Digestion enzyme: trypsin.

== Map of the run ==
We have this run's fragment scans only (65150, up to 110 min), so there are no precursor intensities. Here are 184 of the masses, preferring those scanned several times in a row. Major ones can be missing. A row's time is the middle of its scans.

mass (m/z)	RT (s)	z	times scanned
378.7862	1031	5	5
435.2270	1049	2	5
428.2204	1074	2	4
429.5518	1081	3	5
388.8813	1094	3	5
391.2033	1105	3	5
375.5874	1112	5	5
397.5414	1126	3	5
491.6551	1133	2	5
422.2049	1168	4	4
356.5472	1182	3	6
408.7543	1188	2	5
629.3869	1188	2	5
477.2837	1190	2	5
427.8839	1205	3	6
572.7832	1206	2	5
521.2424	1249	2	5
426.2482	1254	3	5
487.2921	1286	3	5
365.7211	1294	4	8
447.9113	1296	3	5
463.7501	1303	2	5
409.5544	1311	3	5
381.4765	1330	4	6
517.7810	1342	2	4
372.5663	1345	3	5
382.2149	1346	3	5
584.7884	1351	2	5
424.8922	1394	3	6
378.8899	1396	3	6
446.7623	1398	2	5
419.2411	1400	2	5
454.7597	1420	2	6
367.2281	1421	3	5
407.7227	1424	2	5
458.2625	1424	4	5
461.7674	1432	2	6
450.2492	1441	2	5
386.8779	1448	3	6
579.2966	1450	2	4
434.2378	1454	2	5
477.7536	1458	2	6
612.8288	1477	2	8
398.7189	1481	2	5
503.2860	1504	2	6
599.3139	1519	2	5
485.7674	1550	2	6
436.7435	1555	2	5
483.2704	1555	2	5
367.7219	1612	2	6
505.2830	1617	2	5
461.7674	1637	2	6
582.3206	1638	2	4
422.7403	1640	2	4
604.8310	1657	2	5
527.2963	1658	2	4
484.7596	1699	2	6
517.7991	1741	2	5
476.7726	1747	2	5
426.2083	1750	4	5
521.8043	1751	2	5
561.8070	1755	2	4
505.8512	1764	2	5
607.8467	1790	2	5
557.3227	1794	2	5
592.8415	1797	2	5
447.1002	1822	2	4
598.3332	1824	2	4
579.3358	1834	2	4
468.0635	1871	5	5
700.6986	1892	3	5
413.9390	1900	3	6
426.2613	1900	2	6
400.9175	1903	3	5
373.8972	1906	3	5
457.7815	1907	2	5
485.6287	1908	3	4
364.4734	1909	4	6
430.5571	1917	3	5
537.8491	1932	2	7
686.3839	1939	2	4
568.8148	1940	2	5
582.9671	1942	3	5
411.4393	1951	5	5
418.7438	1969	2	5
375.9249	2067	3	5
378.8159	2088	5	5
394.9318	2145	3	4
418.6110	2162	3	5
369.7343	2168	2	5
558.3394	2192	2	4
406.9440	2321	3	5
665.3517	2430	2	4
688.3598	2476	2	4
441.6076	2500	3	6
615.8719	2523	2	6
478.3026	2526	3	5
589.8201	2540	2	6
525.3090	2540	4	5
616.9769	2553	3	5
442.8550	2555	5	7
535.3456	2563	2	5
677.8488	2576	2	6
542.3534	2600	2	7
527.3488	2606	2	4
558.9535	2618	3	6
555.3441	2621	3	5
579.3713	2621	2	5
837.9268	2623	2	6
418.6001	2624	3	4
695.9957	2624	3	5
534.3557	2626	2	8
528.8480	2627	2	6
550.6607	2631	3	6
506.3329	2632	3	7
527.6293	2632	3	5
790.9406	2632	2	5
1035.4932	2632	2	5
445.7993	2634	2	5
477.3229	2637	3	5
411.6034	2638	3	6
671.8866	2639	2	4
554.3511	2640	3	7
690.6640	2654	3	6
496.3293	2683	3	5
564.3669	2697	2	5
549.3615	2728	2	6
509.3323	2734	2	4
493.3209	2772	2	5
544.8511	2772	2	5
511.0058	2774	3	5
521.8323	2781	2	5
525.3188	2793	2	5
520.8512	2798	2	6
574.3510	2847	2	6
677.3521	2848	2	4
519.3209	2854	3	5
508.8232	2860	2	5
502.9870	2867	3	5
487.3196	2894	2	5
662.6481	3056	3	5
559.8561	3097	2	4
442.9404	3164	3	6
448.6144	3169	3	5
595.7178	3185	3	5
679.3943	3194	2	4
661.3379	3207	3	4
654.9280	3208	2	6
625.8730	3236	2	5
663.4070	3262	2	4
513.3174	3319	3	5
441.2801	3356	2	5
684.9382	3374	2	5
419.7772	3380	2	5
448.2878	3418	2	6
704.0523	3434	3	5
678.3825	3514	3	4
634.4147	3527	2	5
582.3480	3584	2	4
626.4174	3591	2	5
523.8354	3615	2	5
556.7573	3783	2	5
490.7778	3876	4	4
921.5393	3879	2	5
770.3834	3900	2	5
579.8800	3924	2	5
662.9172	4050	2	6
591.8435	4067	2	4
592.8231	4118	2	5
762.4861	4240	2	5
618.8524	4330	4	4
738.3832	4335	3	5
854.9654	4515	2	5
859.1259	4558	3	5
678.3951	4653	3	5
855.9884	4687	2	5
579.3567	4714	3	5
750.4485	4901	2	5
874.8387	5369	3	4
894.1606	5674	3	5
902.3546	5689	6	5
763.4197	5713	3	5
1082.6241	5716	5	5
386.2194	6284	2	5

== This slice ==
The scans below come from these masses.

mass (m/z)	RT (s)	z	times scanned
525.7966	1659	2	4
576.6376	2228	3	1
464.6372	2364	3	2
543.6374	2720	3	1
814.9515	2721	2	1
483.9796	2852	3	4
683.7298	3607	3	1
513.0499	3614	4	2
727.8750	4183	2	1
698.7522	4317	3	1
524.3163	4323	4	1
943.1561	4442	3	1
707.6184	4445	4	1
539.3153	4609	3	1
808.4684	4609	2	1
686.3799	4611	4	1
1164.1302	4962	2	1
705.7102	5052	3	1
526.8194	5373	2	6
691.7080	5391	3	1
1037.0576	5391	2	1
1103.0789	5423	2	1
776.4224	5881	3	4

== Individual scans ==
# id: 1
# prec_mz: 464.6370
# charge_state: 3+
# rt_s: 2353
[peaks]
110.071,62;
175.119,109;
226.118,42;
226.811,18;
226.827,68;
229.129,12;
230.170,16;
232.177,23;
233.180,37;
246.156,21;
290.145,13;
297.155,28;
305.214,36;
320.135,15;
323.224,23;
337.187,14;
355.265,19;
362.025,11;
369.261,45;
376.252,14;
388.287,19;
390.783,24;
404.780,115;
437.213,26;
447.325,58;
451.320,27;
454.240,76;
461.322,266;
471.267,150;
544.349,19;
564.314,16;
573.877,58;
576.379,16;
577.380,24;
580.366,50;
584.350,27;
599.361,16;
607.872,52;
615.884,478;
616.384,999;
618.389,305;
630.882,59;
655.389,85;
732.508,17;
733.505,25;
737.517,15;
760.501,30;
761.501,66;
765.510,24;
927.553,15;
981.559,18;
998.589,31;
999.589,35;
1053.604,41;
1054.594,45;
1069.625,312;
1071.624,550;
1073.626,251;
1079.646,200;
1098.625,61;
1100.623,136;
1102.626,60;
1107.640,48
Candidates:
#1 [+304.2071]-K[+304.2071]AIPQAR | 99%
Annotation:
461.322  b3(2+)
471.267  y4
404.780  b2(2+)
175.119  y1
655.389  y6
454.240  y4-NH3
573.877  b5(2+)
369.261  b1(2+)
305.214  cleaved tag
584.350  y5
246.156  y2
737.517  b1
229.129  y2-NH3

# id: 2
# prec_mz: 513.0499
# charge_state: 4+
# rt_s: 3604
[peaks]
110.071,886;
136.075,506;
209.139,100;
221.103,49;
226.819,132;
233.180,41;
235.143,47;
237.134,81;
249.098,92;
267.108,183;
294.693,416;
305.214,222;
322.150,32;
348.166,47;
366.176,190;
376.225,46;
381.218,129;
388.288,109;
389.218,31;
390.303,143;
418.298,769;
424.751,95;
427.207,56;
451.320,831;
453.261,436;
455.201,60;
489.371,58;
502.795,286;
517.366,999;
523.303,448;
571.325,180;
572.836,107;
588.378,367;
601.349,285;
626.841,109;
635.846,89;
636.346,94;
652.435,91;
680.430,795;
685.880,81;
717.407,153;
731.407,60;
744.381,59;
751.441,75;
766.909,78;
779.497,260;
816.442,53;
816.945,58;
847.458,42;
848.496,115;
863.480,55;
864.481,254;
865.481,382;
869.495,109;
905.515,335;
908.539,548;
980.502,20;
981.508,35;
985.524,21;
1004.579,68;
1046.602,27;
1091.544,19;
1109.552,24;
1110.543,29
Candidates:
#1 [+304.2071]-IVYVEHVGPYHK[+304.2071] | 99%
Annotation:
517.366  b2
110.071  immonium H
451.320  y1
680.430  b3
418.298  b1
908.539  b5
136.075  immonium Y
523.303  b6(2+)
453.261  y5(2+)
294.693  y2(2+)
588.378  y2
905.515  y5
502.795  y6(2+)
601.349  b8(2+)
779.497  b4
305.214  cleaved tag
366.176  int VEH
267.108  int EH
571.325  y7(2+)
390.303  a1
381.218  y7(3+)
848.496  y4
626.841  y8-H2O(2+)
572.836  b7(2+)
209.139  int HV-CO
424.751  y4(2+)
636.346  y8(2+) isotope
249.098  int EH-H2O
652.435  a3
635.846  y8(2+)
237.134  int HV
766.909  y10(2+)
751.441  y3
1004.579  y6
455.201  int GPYH
731.407  b10(2+)
489.371  a2
816.945  y11(2+) isotope
816.442  y11(2+)
348.166  int VEH-H2O
376.225  y3(2+)

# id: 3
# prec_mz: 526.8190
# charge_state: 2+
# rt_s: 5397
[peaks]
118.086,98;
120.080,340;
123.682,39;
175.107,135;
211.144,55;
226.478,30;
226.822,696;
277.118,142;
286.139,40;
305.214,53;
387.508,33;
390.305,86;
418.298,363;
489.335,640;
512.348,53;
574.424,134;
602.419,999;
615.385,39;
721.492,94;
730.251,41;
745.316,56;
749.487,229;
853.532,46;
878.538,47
Candidates:
#1 [+304.2071]-IALFEGV | 99%
Annotation:
602.419  b3
489.335  b2
418.298  b1
120.080  immonium F
749.487  b4
277.118  int FE
175.107  y2
574.424  a3
118.086  y1
721.492  a4
390.305  a1
305.214  cleaved tag
878.538  b5
286.139  y3-H2O

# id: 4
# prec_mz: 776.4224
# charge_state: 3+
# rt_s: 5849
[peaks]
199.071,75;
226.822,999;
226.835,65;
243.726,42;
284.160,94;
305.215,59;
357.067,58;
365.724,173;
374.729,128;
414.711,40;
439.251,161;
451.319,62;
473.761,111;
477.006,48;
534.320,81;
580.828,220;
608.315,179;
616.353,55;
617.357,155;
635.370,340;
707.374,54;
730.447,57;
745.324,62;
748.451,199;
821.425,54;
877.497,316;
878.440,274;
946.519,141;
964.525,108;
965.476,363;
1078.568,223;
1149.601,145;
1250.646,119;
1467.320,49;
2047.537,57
Candidates:
#1 [+304.2071]-ASATIESLTALSGNVGVNYR | 99%
Annotation:
965.476  y9
635.370  b4
877.497  b6
878.440  y8
1078.568  y10
748.451  b5
608.315  y5
617.357  b4-H2O
1149.601  y11
946.519  b7-H2O
1250.646  y12
964.525  b7
534.320  b3
305.215  cleaved tag
730.447  b5-H2O
707.374  y6
821.425  y7

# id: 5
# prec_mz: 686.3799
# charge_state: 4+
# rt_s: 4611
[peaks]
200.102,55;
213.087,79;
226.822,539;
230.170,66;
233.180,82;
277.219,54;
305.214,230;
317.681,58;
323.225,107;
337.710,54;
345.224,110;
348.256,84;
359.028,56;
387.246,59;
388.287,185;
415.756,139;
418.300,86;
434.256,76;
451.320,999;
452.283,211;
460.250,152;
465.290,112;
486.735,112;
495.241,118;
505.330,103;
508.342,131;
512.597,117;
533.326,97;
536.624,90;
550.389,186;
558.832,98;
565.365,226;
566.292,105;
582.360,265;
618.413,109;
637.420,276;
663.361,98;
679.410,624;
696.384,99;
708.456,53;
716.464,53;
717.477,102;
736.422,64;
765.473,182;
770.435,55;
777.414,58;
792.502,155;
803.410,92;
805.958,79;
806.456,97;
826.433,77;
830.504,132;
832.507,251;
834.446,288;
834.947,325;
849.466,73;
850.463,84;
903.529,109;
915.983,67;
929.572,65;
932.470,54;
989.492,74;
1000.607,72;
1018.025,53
Candidates:
#1 [+304.2071]-FLNPDNDK[+304.2071]DYFGASVK[+304.2071] | 99%
Annotation:
451.320  y1
679.410  b3
834.947  b9(2+) isotope
834.446  b9(2+)
637.420  y3
305.214  cleaved tag
565.365  b2
452.283  b1
550.389  y2
765.473  y5
663.361  int DK[+304.2071]D
989.492  int PDNDK[+304.2071]D
915.983  b10(2+)
1018.025  b12(2+)
708.456  y4

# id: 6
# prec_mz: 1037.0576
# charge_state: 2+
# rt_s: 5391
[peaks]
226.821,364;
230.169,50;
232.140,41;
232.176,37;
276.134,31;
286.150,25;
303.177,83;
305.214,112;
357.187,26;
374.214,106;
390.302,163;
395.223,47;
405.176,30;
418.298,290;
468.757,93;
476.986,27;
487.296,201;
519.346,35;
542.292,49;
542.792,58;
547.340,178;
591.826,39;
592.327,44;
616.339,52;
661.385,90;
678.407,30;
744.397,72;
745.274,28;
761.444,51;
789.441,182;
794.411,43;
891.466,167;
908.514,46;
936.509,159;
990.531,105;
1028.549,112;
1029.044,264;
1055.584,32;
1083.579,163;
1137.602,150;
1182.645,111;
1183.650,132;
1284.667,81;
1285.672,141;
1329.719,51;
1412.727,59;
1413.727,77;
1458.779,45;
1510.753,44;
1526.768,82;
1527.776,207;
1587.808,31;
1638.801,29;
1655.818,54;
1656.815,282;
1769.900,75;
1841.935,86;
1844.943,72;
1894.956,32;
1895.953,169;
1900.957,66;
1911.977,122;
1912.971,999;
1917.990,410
Candidates:
#1 [+304.2071]-LENQFFVFQEIAAGR | 99%
Annotation:
418.298  b1
1029.044  precursor-NH3(2+) isotope
487.296  y5
789.441  b4
547.340  b2
891.466  y8
390.302  a1
1083.579  b6
936.509  b5
1137.602  y10
1183.650  b7 isotope
305.214  cleaved tag
1028.549  precursor-NH3(2+)
1182.645  b7
374.214  y4
990.531  y9
661.385  b3
303.177  y3
1526.768  y13
1284.667  y11
1413.727  y12 isotope
744.397  y7
1412.727  y12
1655.818  y14
616.339  y6
1329.719  b8
761.444  a4
908.514  a5
232.140  y2
519.346  a2
1055.584  a6
405.176  int FQE
1638.801  y14-NH3
357.187  y4-NH3
286.150  y3-NH3

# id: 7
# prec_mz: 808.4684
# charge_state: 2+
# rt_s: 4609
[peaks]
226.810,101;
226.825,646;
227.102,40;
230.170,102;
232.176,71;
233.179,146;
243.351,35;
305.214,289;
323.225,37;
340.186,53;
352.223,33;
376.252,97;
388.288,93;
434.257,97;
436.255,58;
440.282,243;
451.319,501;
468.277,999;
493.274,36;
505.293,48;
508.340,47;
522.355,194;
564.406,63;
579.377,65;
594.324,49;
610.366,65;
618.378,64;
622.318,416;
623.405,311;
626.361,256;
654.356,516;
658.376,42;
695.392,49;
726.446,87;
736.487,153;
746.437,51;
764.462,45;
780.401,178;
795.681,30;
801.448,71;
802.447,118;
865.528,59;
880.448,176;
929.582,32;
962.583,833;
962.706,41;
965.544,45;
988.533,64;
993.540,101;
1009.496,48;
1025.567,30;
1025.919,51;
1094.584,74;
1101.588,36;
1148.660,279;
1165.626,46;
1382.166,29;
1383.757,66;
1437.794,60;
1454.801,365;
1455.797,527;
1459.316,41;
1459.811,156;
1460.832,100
Candidates:
#1 [+304.2071]-YWPELTAK[+304.2071] | 99%
Annotation:
468.277  b1
962.583  y6
654.356  b2
451.319  y1
623.405  y3
305.214  cleaved tag
1148.660  y7
626.361  a2
440.282  a1
522.355  y2
880.448  b4
736.487  y4
993.540  b5
1094.584  b6
865.528  y5
340.186  int PEL
1165.626  b7
965.544  a5
227.102  int PE

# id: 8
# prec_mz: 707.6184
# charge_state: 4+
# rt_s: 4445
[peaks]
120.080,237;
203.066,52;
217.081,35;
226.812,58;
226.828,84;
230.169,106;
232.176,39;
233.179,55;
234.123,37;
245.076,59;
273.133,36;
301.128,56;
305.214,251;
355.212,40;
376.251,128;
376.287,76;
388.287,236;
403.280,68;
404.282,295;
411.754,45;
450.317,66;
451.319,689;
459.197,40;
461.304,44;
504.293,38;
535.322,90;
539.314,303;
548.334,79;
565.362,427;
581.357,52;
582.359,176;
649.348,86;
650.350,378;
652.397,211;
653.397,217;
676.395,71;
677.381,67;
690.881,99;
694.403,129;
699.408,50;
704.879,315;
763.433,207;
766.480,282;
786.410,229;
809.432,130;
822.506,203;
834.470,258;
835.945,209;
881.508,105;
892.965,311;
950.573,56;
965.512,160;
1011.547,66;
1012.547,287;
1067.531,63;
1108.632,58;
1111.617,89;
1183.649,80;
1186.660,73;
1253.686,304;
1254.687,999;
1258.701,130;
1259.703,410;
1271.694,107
Candidates:
#1 [+304.2071]-AYLGLQGTYHYVNFSDENK[+304.2071] | 95%
Annotation:
451.319  y1
565.362  y2
704.879  b10(2+)
892.965  b13(2+)
1253.686  b9-H2O
539.314  b2
305.214  cleaved tag
120.080  immonium F
786.410  b11(2+)
652.397  b3
835.945  b12(2+)
822.506  b5
809.432  y4
694.403  y3
376.251  b1
1271.694  b9
548.334  y2-NH3
676.395  y3-H2O
677.381  y3-NH3
1067.531  b16(2+)
245.076  int DE
1108.632  b8
301.128  int YH
203.066  int SD
459.197  int GTYH
273.133  int YH-CO
217.081  int DE-CO
Probably mixed in: [+304.2071]-VMDLAMK[+304.2071], 2+, precursor 708.42. Ions: b2 535.322, y2 582.359, b3 650.350, y3 653.397, b4 763.433, y4 766.480, b5 834.470, y5 881.508, b6 965.512, y6 1012.547

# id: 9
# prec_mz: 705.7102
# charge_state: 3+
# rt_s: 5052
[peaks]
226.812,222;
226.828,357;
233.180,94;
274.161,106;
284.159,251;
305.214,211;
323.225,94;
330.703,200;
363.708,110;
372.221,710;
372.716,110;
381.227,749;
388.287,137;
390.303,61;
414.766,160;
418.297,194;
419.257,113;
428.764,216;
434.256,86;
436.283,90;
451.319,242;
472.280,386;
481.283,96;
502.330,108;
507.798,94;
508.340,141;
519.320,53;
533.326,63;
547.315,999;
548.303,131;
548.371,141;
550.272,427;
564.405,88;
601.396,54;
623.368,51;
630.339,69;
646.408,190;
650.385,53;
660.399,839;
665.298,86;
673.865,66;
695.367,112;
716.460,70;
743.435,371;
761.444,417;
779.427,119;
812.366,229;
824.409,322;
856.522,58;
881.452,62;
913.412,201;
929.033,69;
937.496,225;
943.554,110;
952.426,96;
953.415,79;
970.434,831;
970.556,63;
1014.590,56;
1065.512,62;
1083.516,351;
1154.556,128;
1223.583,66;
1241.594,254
Candidates:
#1 [+304.2071]-GGQITLSALGTFDNFNR | 99%
Annotation:
547.315  b3
660.399  b4
970.434  y8
550.272  y4
761.444  b5
743.435  b5-H2O
1083.516  y9
1241.594  y11
812.366  y6
305.214  cleaved tag
913.412  y7
1154.556  y10
419.257  b2
943.554  b7-H2O
952.426  y8-H2O
665.298  y5
953.415  y8-NH3
1223.583  y11-H2O
1065.512  y9-H2O
856.522  b6-H2O
1014.590  b8-H2O
519.320  a3

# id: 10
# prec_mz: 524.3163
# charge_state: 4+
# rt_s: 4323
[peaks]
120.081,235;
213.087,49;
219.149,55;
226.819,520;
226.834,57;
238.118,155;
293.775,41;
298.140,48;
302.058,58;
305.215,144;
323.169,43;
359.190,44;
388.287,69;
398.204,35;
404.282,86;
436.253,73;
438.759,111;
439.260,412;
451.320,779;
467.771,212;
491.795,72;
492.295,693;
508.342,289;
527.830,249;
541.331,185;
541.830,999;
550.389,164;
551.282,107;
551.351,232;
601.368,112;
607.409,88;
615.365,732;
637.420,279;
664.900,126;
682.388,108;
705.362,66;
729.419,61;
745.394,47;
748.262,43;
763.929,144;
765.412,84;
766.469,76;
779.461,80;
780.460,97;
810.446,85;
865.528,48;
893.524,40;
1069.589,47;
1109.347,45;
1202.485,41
Candidates:
#1 [+304.2071]-MDK[+304.2071]VFVESVK[+304.2071] | 99%
Annotation:
541.830  b4(2+)
451.320  y1
615.365  b5(2+)
492.295  b3(2+)
637.420  y3
120.081  immonium F
550.389  y2
305.215  cleaved tag
763.929  b8-H2O(2+)
664.900  b6(2+)
551.282  b2
766.469  y4
436.253  b1
729.419  b7(2+)
865.528  y5

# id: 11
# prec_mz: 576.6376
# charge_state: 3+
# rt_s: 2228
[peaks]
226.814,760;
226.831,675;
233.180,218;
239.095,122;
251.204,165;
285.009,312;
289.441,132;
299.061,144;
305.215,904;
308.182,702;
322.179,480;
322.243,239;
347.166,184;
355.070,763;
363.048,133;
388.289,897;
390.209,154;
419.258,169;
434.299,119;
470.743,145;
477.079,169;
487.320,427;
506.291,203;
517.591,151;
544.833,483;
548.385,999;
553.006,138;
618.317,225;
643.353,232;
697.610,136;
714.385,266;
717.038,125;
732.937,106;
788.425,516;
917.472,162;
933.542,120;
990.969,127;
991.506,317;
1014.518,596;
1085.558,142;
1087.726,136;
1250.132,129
Candidates: no confident match

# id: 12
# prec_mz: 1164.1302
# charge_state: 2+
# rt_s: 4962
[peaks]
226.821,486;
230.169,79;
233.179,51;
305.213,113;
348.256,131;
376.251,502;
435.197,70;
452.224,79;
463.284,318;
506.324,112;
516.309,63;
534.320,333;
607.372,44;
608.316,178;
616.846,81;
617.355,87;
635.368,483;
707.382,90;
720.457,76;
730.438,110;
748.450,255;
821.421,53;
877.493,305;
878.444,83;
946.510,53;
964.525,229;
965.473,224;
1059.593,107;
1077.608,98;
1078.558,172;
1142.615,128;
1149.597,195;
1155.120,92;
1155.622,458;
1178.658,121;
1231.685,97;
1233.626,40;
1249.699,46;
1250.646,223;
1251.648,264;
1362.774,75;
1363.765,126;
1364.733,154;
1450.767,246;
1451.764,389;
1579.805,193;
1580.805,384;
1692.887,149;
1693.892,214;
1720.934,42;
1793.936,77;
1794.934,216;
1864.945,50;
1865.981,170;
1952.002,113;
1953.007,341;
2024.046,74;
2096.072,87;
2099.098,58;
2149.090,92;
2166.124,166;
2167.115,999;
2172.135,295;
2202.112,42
The same neutral mass as scan 4, at another charge, but 15 min earlier. Recurring here: scan 4's y5, y6, y7, y8, y9, y10, y11 and y12.
Candidates:
#1 [+304.2071]-ASATIESLTALSGNVGVNYR | 99%
Annotation:
376.251  b1
635.368  b4
1155.622  precursor-NH3(2+)
1451.764  y14 isotope
534.320  b3
463.284  b2
877.493  b6
1251.648  y12 isotope
748.450  b5
1450.767  y14
964.525  b7
965.473  y9
1250.646  y12
1693.892  y16 isotope
1149.597  y11
1579.805  y15
608.316  y5
1078.558  y10
1692.887  y16
348.256  a1
1178.658  b9
1952.002  y19
305.213  cleaved tag
506.324  a3
730.438  b5-H2O
1059.593  b8-H2O
1077.608  b8
1231.685  b10-H2O
1155.120  precursor-H2O(2+)
707.382  y6
617.355  b4-H2O
878.444  y8
452.224  y3
1793.936  y17
720.457  a5
1362.774  b11
435.197  y3-NH3
516.309  b3-H2O
821.421  y7
946.510  b7-H2O
1249.699  b10
607.372  a4
1233.626  y12-NH3

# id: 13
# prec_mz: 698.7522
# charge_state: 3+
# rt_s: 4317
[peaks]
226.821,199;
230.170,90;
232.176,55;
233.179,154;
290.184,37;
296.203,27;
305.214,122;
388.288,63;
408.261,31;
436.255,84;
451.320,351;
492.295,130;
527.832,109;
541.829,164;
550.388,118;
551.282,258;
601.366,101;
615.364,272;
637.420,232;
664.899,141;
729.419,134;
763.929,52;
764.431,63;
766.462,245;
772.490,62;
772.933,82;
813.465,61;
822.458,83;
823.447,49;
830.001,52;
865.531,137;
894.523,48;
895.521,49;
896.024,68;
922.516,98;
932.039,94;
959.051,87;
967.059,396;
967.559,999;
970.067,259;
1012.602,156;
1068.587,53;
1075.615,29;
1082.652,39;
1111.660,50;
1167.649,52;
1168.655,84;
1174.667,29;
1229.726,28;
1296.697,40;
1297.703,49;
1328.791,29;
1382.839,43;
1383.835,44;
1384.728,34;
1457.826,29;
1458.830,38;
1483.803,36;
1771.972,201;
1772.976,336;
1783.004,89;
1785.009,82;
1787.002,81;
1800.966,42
The same neutral mass as scan 10, in a different charge state and at about the same time. The peaks in common include that scan's b5(2+), b6(2+), b7(2+), y1, y2, y3, y4 and y5.
Candidates:
#1 [+304.2071]-MDK[+304.2071]VFVESVK[+304.2071] | 99%
Annotation:
451.320  y1
615.364  b5(2+)
551.282  b2
766.462  y4
637.420  y3
541.829  b4(2+)
1012.602  y6
664.899  b6(2+)
865.531  y5
729.419  b7(2+)
492.295  b3(2+)
305.214  cleaved tag
550.388  y2
436.255  b1
772.933  b8(2+)
764.431  b8-H2O(2+) isotope
772.490  y8(2+)
813.465  b9-H2O(2+)
763.929  b8-H2O(2+)
830.001  y9(2+)
1111.660  y7
1082.652  b4
1458.830  b7 isotope
408.261  a1
1457.826  b7
1328.791  b6
1229.726  b5

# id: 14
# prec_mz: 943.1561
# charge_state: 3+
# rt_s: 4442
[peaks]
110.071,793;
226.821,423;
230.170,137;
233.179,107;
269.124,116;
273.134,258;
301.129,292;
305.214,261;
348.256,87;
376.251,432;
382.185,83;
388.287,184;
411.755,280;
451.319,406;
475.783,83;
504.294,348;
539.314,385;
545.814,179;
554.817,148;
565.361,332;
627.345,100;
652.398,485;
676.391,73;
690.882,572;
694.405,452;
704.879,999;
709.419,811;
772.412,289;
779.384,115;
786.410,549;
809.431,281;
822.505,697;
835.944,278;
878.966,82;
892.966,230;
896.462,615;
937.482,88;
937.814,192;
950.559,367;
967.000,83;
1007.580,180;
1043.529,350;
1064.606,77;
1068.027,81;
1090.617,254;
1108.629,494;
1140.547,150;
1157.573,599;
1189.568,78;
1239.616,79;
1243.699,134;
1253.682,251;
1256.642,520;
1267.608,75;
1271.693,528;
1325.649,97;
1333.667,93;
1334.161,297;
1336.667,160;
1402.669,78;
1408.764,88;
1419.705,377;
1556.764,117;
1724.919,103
Same neutral mass as scan 8, at another charge and at about the same time. Shared peaks include that scan's b10(2+), b11(2+), b12(2+), b13(2+), y1, y2, y3 and y4.
Candidates:
#1 [+304.2071]-AYLGLQGTYHYVNFSDENK[+304.2071] | 95%
Annotation:
704.879  b10(2+)
709.419  b4
110.071  immonium H
822.505  b5
896.462  y5
1157.573  y7
786.410  b11(2+)
1271.693  b9
1256.642  y8
1108.629  b8
652.398  b3
694.405  y3
376.251  b1
451.319  y1
539.314  b2
1419.705  y9
950.559  b6
1043.529  y6
565.361  y2
301.129  int YH
809.431  y4
835.944  b12(2+)
305.214  cleaved tag
273.134  int YH-CO
1090.617  b8-H2O
1253.682  b9-H2O
892.966  b13(2+)
937.814  precursor-NH3(3+) isotope
1007.580  b7
1140.547  y7-NH3
1243.699  a9
1556.764  y10
937.482  precursor-NH3(3+)
1408.764  b10
348.256  a1
1239.616  y8-NH3
1402.669  y9-NH3
676.391  y3-H2O

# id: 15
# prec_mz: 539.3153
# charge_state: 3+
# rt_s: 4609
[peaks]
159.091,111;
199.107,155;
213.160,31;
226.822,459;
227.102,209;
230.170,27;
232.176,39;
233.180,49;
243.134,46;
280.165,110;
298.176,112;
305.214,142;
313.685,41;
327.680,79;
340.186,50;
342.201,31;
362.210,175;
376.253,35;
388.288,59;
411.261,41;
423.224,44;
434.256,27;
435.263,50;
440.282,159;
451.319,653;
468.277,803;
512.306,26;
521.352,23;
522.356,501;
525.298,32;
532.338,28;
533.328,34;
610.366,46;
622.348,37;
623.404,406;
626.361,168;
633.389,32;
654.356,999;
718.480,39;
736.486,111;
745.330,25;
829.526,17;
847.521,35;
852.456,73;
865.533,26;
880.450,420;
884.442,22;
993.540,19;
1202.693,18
Same neutral mass as scan 7, at another charge and at about the same time. Shared peaks include scan 7's b2, b4, b5, y1, y2, y3, y4 and y5.
Candidates:
#1 [+304.2071]-YWPELTAK[+304.2071] | 99%
Annotation:
654.356  b2
468.277  b1
451.319  y1
522.356  y2
880.450  b4
623.404  y3
227.102  int PE
626.361  a2
440.282  a1
199.107  int PE-CO
305.214  cleaved tag
159.091  immonium W
736.486  y4
852.456  a4
340.186  int PEL
243.134  int EL
718.480  y4-H2O
847.521  y5-H2O
865.533  y5
993.540  b5

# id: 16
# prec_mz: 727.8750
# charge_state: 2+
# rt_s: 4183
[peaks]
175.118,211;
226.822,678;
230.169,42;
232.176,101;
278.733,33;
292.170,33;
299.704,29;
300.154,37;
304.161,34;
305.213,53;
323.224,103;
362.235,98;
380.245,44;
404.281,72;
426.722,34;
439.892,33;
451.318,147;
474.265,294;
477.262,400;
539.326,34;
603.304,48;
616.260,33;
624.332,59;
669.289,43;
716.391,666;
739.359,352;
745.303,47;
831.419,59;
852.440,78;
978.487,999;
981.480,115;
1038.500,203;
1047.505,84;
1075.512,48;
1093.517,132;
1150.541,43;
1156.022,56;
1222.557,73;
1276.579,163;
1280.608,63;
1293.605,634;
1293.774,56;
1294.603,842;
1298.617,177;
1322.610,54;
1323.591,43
Candidates:
#1 [+304.2071]-GN[+0.9840]FDLEGLER | 99%
Annotation:
978.487  y8
716.391  y6
477.262  b2
739.359  b4
474.265  y4
175.118  y1
1038.500  b7
1093.517  y9
981.480  b6
362.235  b1
852.440  b5
624.332  b3
831.419  y7
305.213  cleaved tag
603.304  y5
1075.512  y9-H2O
300.154  int LEG
304.161  y2

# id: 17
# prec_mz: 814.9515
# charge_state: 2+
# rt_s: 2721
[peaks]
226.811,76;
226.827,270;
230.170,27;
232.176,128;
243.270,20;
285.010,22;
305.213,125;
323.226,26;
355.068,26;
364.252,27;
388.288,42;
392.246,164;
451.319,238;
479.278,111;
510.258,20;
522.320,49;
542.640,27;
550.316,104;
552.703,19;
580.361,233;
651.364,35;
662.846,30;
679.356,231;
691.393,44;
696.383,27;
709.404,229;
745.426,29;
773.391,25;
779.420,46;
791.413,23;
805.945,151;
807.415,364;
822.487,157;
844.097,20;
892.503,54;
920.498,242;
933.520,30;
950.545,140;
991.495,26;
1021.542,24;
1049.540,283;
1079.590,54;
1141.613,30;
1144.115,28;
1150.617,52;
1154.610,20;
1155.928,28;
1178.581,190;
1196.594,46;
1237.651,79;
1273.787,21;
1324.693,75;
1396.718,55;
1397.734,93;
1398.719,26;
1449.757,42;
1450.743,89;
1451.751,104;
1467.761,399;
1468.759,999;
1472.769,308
Candidates:
#1 [+304.2071]-SSAEQLEEK[+304.2071] | 99%
Annotation:
807.415  b5
1049.540  b7
920.498  b6
451.319  y1
580.361  y2
679.356  b4
709.404  y3
1178.581  b8
392.246  b1
822.487  y4
805.945  precursor-H2O(2+)
950.545  y5
305.213  cleaved tag
479.278  b2
550.316  b3
1237.651  y8
1079.590  y6
892.503  a6
1150.617  y7
522.320  a3
779.420  a5
691.393  y3-H2O
651.364  a4
933.520  y5-NH3
364.252  a1
1021.542  a7

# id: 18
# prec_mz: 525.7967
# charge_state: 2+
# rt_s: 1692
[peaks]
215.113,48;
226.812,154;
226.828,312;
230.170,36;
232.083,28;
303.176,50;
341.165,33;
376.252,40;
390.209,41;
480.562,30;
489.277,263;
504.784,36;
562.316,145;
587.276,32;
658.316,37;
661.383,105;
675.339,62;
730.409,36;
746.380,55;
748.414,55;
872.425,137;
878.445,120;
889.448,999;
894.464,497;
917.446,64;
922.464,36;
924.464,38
Candidates:
#1 [+304.2071]-AGEVSAGR | 98%
Annotation:
489.277  y5
562.316  b3
661.383  b4
675.339  y7
748.414  b5
303.176  y3
215.113  y2-NH3
390.209  y4
376.252  b1
658.316  y7-NH3
730.409  b5-H2O

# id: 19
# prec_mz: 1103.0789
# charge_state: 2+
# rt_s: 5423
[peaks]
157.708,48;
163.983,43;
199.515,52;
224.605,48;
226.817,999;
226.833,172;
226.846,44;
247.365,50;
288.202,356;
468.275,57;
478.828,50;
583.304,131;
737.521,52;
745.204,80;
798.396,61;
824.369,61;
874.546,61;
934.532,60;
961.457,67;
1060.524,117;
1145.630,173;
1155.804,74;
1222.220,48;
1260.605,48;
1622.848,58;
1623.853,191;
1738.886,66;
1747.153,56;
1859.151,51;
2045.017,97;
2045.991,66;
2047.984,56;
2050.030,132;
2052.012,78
Candidates:
#1 [+304.2071]-YDGTGYVPNFLSLADIR | 90%
Annotation:
288.202  y2
1145.630  y10
583.304  b2
1060.524  b7
961.457  b6
798.396  b5
934.532  y8
1622.848  y15
468.275  b1

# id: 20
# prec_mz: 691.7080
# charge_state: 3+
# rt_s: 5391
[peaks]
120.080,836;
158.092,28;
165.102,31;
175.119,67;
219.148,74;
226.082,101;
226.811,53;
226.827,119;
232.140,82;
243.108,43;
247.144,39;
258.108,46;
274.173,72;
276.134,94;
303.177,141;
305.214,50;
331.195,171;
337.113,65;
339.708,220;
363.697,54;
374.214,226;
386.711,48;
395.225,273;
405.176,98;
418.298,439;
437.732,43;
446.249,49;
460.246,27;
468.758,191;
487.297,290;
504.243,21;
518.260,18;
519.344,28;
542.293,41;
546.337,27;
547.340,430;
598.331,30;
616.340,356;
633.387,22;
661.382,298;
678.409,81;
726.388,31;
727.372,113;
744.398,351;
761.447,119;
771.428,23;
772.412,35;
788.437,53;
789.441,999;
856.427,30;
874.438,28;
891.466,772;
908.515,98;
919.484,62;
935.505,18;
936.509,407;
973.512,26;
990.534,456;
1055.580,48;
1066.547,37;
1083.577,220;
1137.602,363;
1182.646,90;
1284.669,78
Same neutral mass as scan 6, in a different charge state and at about the same time. Shared peaks include that scan's y4, y5, y6, y7, y8, y9, y10 and y11.
Candidates:
#1 [+304.2071]-LENQFFVFQEIAAGR | 99%
Annotation:
789.441  b4
120.080  immonium F
891.466  y8
990.534  y9
418.298  b1
547.340  b2
936.509  b5
1137.602  y10
616.340  y6
744.398  y7
661.382  b3
487.297  y5
374.214  y4
1083.577  b6
303.177  y3
761.447  a4
727.372  y7-NH3
405.176  int FQE
908.515  a5
276.134  int QF
1182.646  b7
232.140  y2
1284.669  y11
219.148  int FV-CO
175.119  y1
919.484  b5-NH3
363.697  y7-H2O(2+)
305.214  cleaved tag
1055.580  a6
258.108  int QE
243.108  int NQ
247.144  int FV
1066.547  b6-NH3
772.412  b4-NH3
726.388  y7-H2O
598.331  y6-H2O
158.092  y1-NH3
519.344  a2
874.438  y8-NH3
973.512  y9-NH3
771.428  b4-H2O
633.387  a3
504.243  int VFQE
518.260  int FQEI

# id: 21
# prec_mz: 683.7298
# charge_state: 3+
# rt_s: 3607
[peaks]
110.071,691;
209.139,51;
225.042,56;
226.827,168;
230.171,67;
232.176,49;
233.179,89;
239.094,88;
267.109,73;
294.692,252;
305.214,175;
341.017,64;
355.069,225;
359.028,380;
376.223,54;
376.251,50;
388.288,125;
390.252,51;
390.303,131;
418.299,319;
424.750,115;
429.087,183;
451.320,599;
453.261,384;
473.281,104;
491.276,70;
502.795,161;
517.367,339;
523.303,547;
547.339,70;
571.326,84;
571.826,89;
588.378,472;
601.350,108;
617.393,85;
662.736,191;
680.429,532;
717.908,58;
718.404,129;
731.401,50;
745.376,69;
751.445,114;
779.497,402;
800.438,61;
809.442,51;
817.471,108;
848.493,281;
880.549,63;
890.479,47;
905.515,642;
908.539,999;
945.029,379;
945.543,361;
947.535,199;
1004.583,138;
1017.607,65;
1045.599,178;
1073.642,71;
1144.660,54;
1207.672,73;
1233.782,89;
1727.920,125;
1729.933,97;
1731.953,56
Same neutral mass as scan 2, at another charge and at about the same time. The peaks in common include that scan's y3(2+), y4, y4(2+), y5, y5(2+), y6, y6(2+) and y7(2+).
Candidates:
#1 [+304.2071]-IVYVEHVGPYHK[+304.2071] | 99%
Annotation:
908.539  b5
110.071  immonium H
905.515  y5
451.320  y1
523.303  b6(2+)
680.429  b3
588.378  y2
779.497  b4
453.261  y5(2+)
517.367  b2
418.299  b1
848.493  y4
294.692  y2(2+)
1045.599  b6
305.214  cleaved tag
502.795  y6(2+)
1004.583  y6
390.303  a1
424.750  y4(2+)
751.445  y3
601.350  b8(2+)
571.826  y7(2+) isotope
571.326  y7(2+)
267.109  int EH
1017.607  a6
880.549  a5
376.223  y3(2+)
1144.660  b7
731.401  b10(2+)

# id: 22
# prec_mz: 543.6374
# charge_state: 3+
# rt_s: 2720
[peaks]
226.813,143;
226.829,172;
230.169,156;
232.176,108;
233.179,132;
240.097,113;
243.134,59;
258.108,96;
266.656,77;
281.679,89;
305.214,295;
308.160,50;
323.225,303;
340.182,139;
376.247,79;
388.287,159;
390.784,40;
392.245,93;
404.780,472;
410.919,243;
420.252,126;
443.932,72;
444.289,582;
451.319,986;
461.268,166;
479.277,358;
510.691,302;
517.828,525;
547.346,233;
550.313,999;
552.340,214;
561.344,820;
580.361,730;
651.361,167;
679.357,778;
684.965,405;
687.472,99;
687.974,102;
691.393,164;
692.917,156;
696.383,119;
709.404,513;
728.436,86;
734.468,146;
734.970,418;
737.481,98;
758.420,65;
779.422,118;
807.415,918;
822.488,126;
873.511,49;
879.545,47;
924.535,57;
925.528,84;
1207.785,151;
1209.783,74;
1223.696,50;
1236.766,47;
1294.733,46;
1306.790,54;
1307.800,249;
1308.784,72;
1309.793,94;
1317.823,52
The same neutral mass as scan 17, at another charge and at about the same time. Shared peaks include that scan's b2, b3, b4, b5, y1, y2, y3 and y4.
Candidates:
#1 [+304.2071]-SSAEQLEEK[+304.2071] | 99%
Annotation:
550.313  b3
451.319  y1
807.415  b5
679.357  b4
580.361  y2
709.404  y3
479.277  b2
305.214  cleaved tag
651.361  a4
461.268  b2-H2O
691.393  y3-H2O
822.488  y4
779.422  a5
240.097  int EQ-H2O
258.108  int EQ
392.245  b1
281.679  y2-H2O(2+)
243.134  int LE

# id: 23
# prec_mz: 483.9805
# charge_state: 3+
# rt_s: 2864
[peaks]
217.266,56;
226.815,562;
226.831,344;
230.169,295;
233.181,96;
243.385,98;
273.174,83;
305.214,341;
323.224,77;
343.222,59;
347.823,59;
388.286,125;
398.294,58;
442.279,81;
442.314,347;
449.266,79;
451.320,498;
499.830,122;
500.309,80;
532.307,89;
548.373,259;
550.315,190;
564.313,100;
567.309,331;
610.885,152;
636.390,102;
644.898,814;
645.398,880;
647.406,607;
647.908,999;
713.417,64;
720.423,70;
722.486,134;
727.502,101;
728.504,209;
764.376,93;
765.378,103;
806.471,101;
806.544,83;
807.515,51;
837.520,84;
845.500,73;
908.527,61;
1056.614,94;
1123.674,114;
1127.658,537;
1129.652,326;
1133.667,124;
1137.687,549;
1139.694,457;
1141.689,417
Candidates: not identified

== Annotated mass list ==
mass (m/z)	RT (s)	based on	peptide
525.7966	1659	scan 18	[+304.2071]-AGEVSAGR
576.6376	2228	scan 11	unknown
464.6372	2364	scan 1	[+304.2071]-K[+304.2071]AIPQAR
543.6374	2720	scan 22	[+304.2071]-SSAEQLEEK[+304.2071]
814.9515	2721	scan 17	[+304.2071]-SSAEQLEEK[+304.2071]
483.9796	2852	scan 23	unknown
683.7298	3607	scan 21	[+304.2071]-IVYVEHVGPYHK[+304.2071]
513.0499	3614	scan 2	[+304.2071]-IVYVEHVGPYHK[+304.2071]
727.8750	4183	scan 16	[+304.2071]-GN[+0.9840]FDLEGLER
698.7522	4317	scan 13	[+304.2071]-MDK[+304.2071]VFVESVK[+304.2071]
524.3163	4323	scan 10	[+304.2071]-MDK[+304.2071]VFVESVK[+304.2071]
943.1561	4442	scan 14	[+304.2071]-AYLGLQGTYHYVNFSDENK[+304.2071]
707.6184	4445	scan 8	[+304.2071]-AYLGLQGTYHYVNFSDENK[+304.2071]
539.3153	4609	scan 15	[+304.2071]-YWPELTAK[+304.2071]
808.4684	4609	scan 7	[+304.2071]-YWPELTAK[+304.2071]
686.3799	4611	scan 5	[+304.2071]-FLNPDNDK[+304.2071]DYFGASVK[+304.2071]
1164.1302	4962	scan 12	[+304.2071]-ASATIESLTALSGNVGVNYR
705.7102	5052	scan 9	[+304.2071]-GGQITLSALGTFDNFNR
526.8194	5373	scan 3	[+304.2071]-IALFEGV
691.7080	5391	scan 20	[+304.2071]-LENQFFVFQEIAAGR
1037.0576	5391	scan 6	[+304.2071]-LENQFFVFQEIAAGR
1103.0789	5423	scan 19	[+304.2071]-YDGTGYVPNFLSLADIR
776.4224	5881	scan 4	[+304.2071]-ASATIESLTALSGNVGVNYR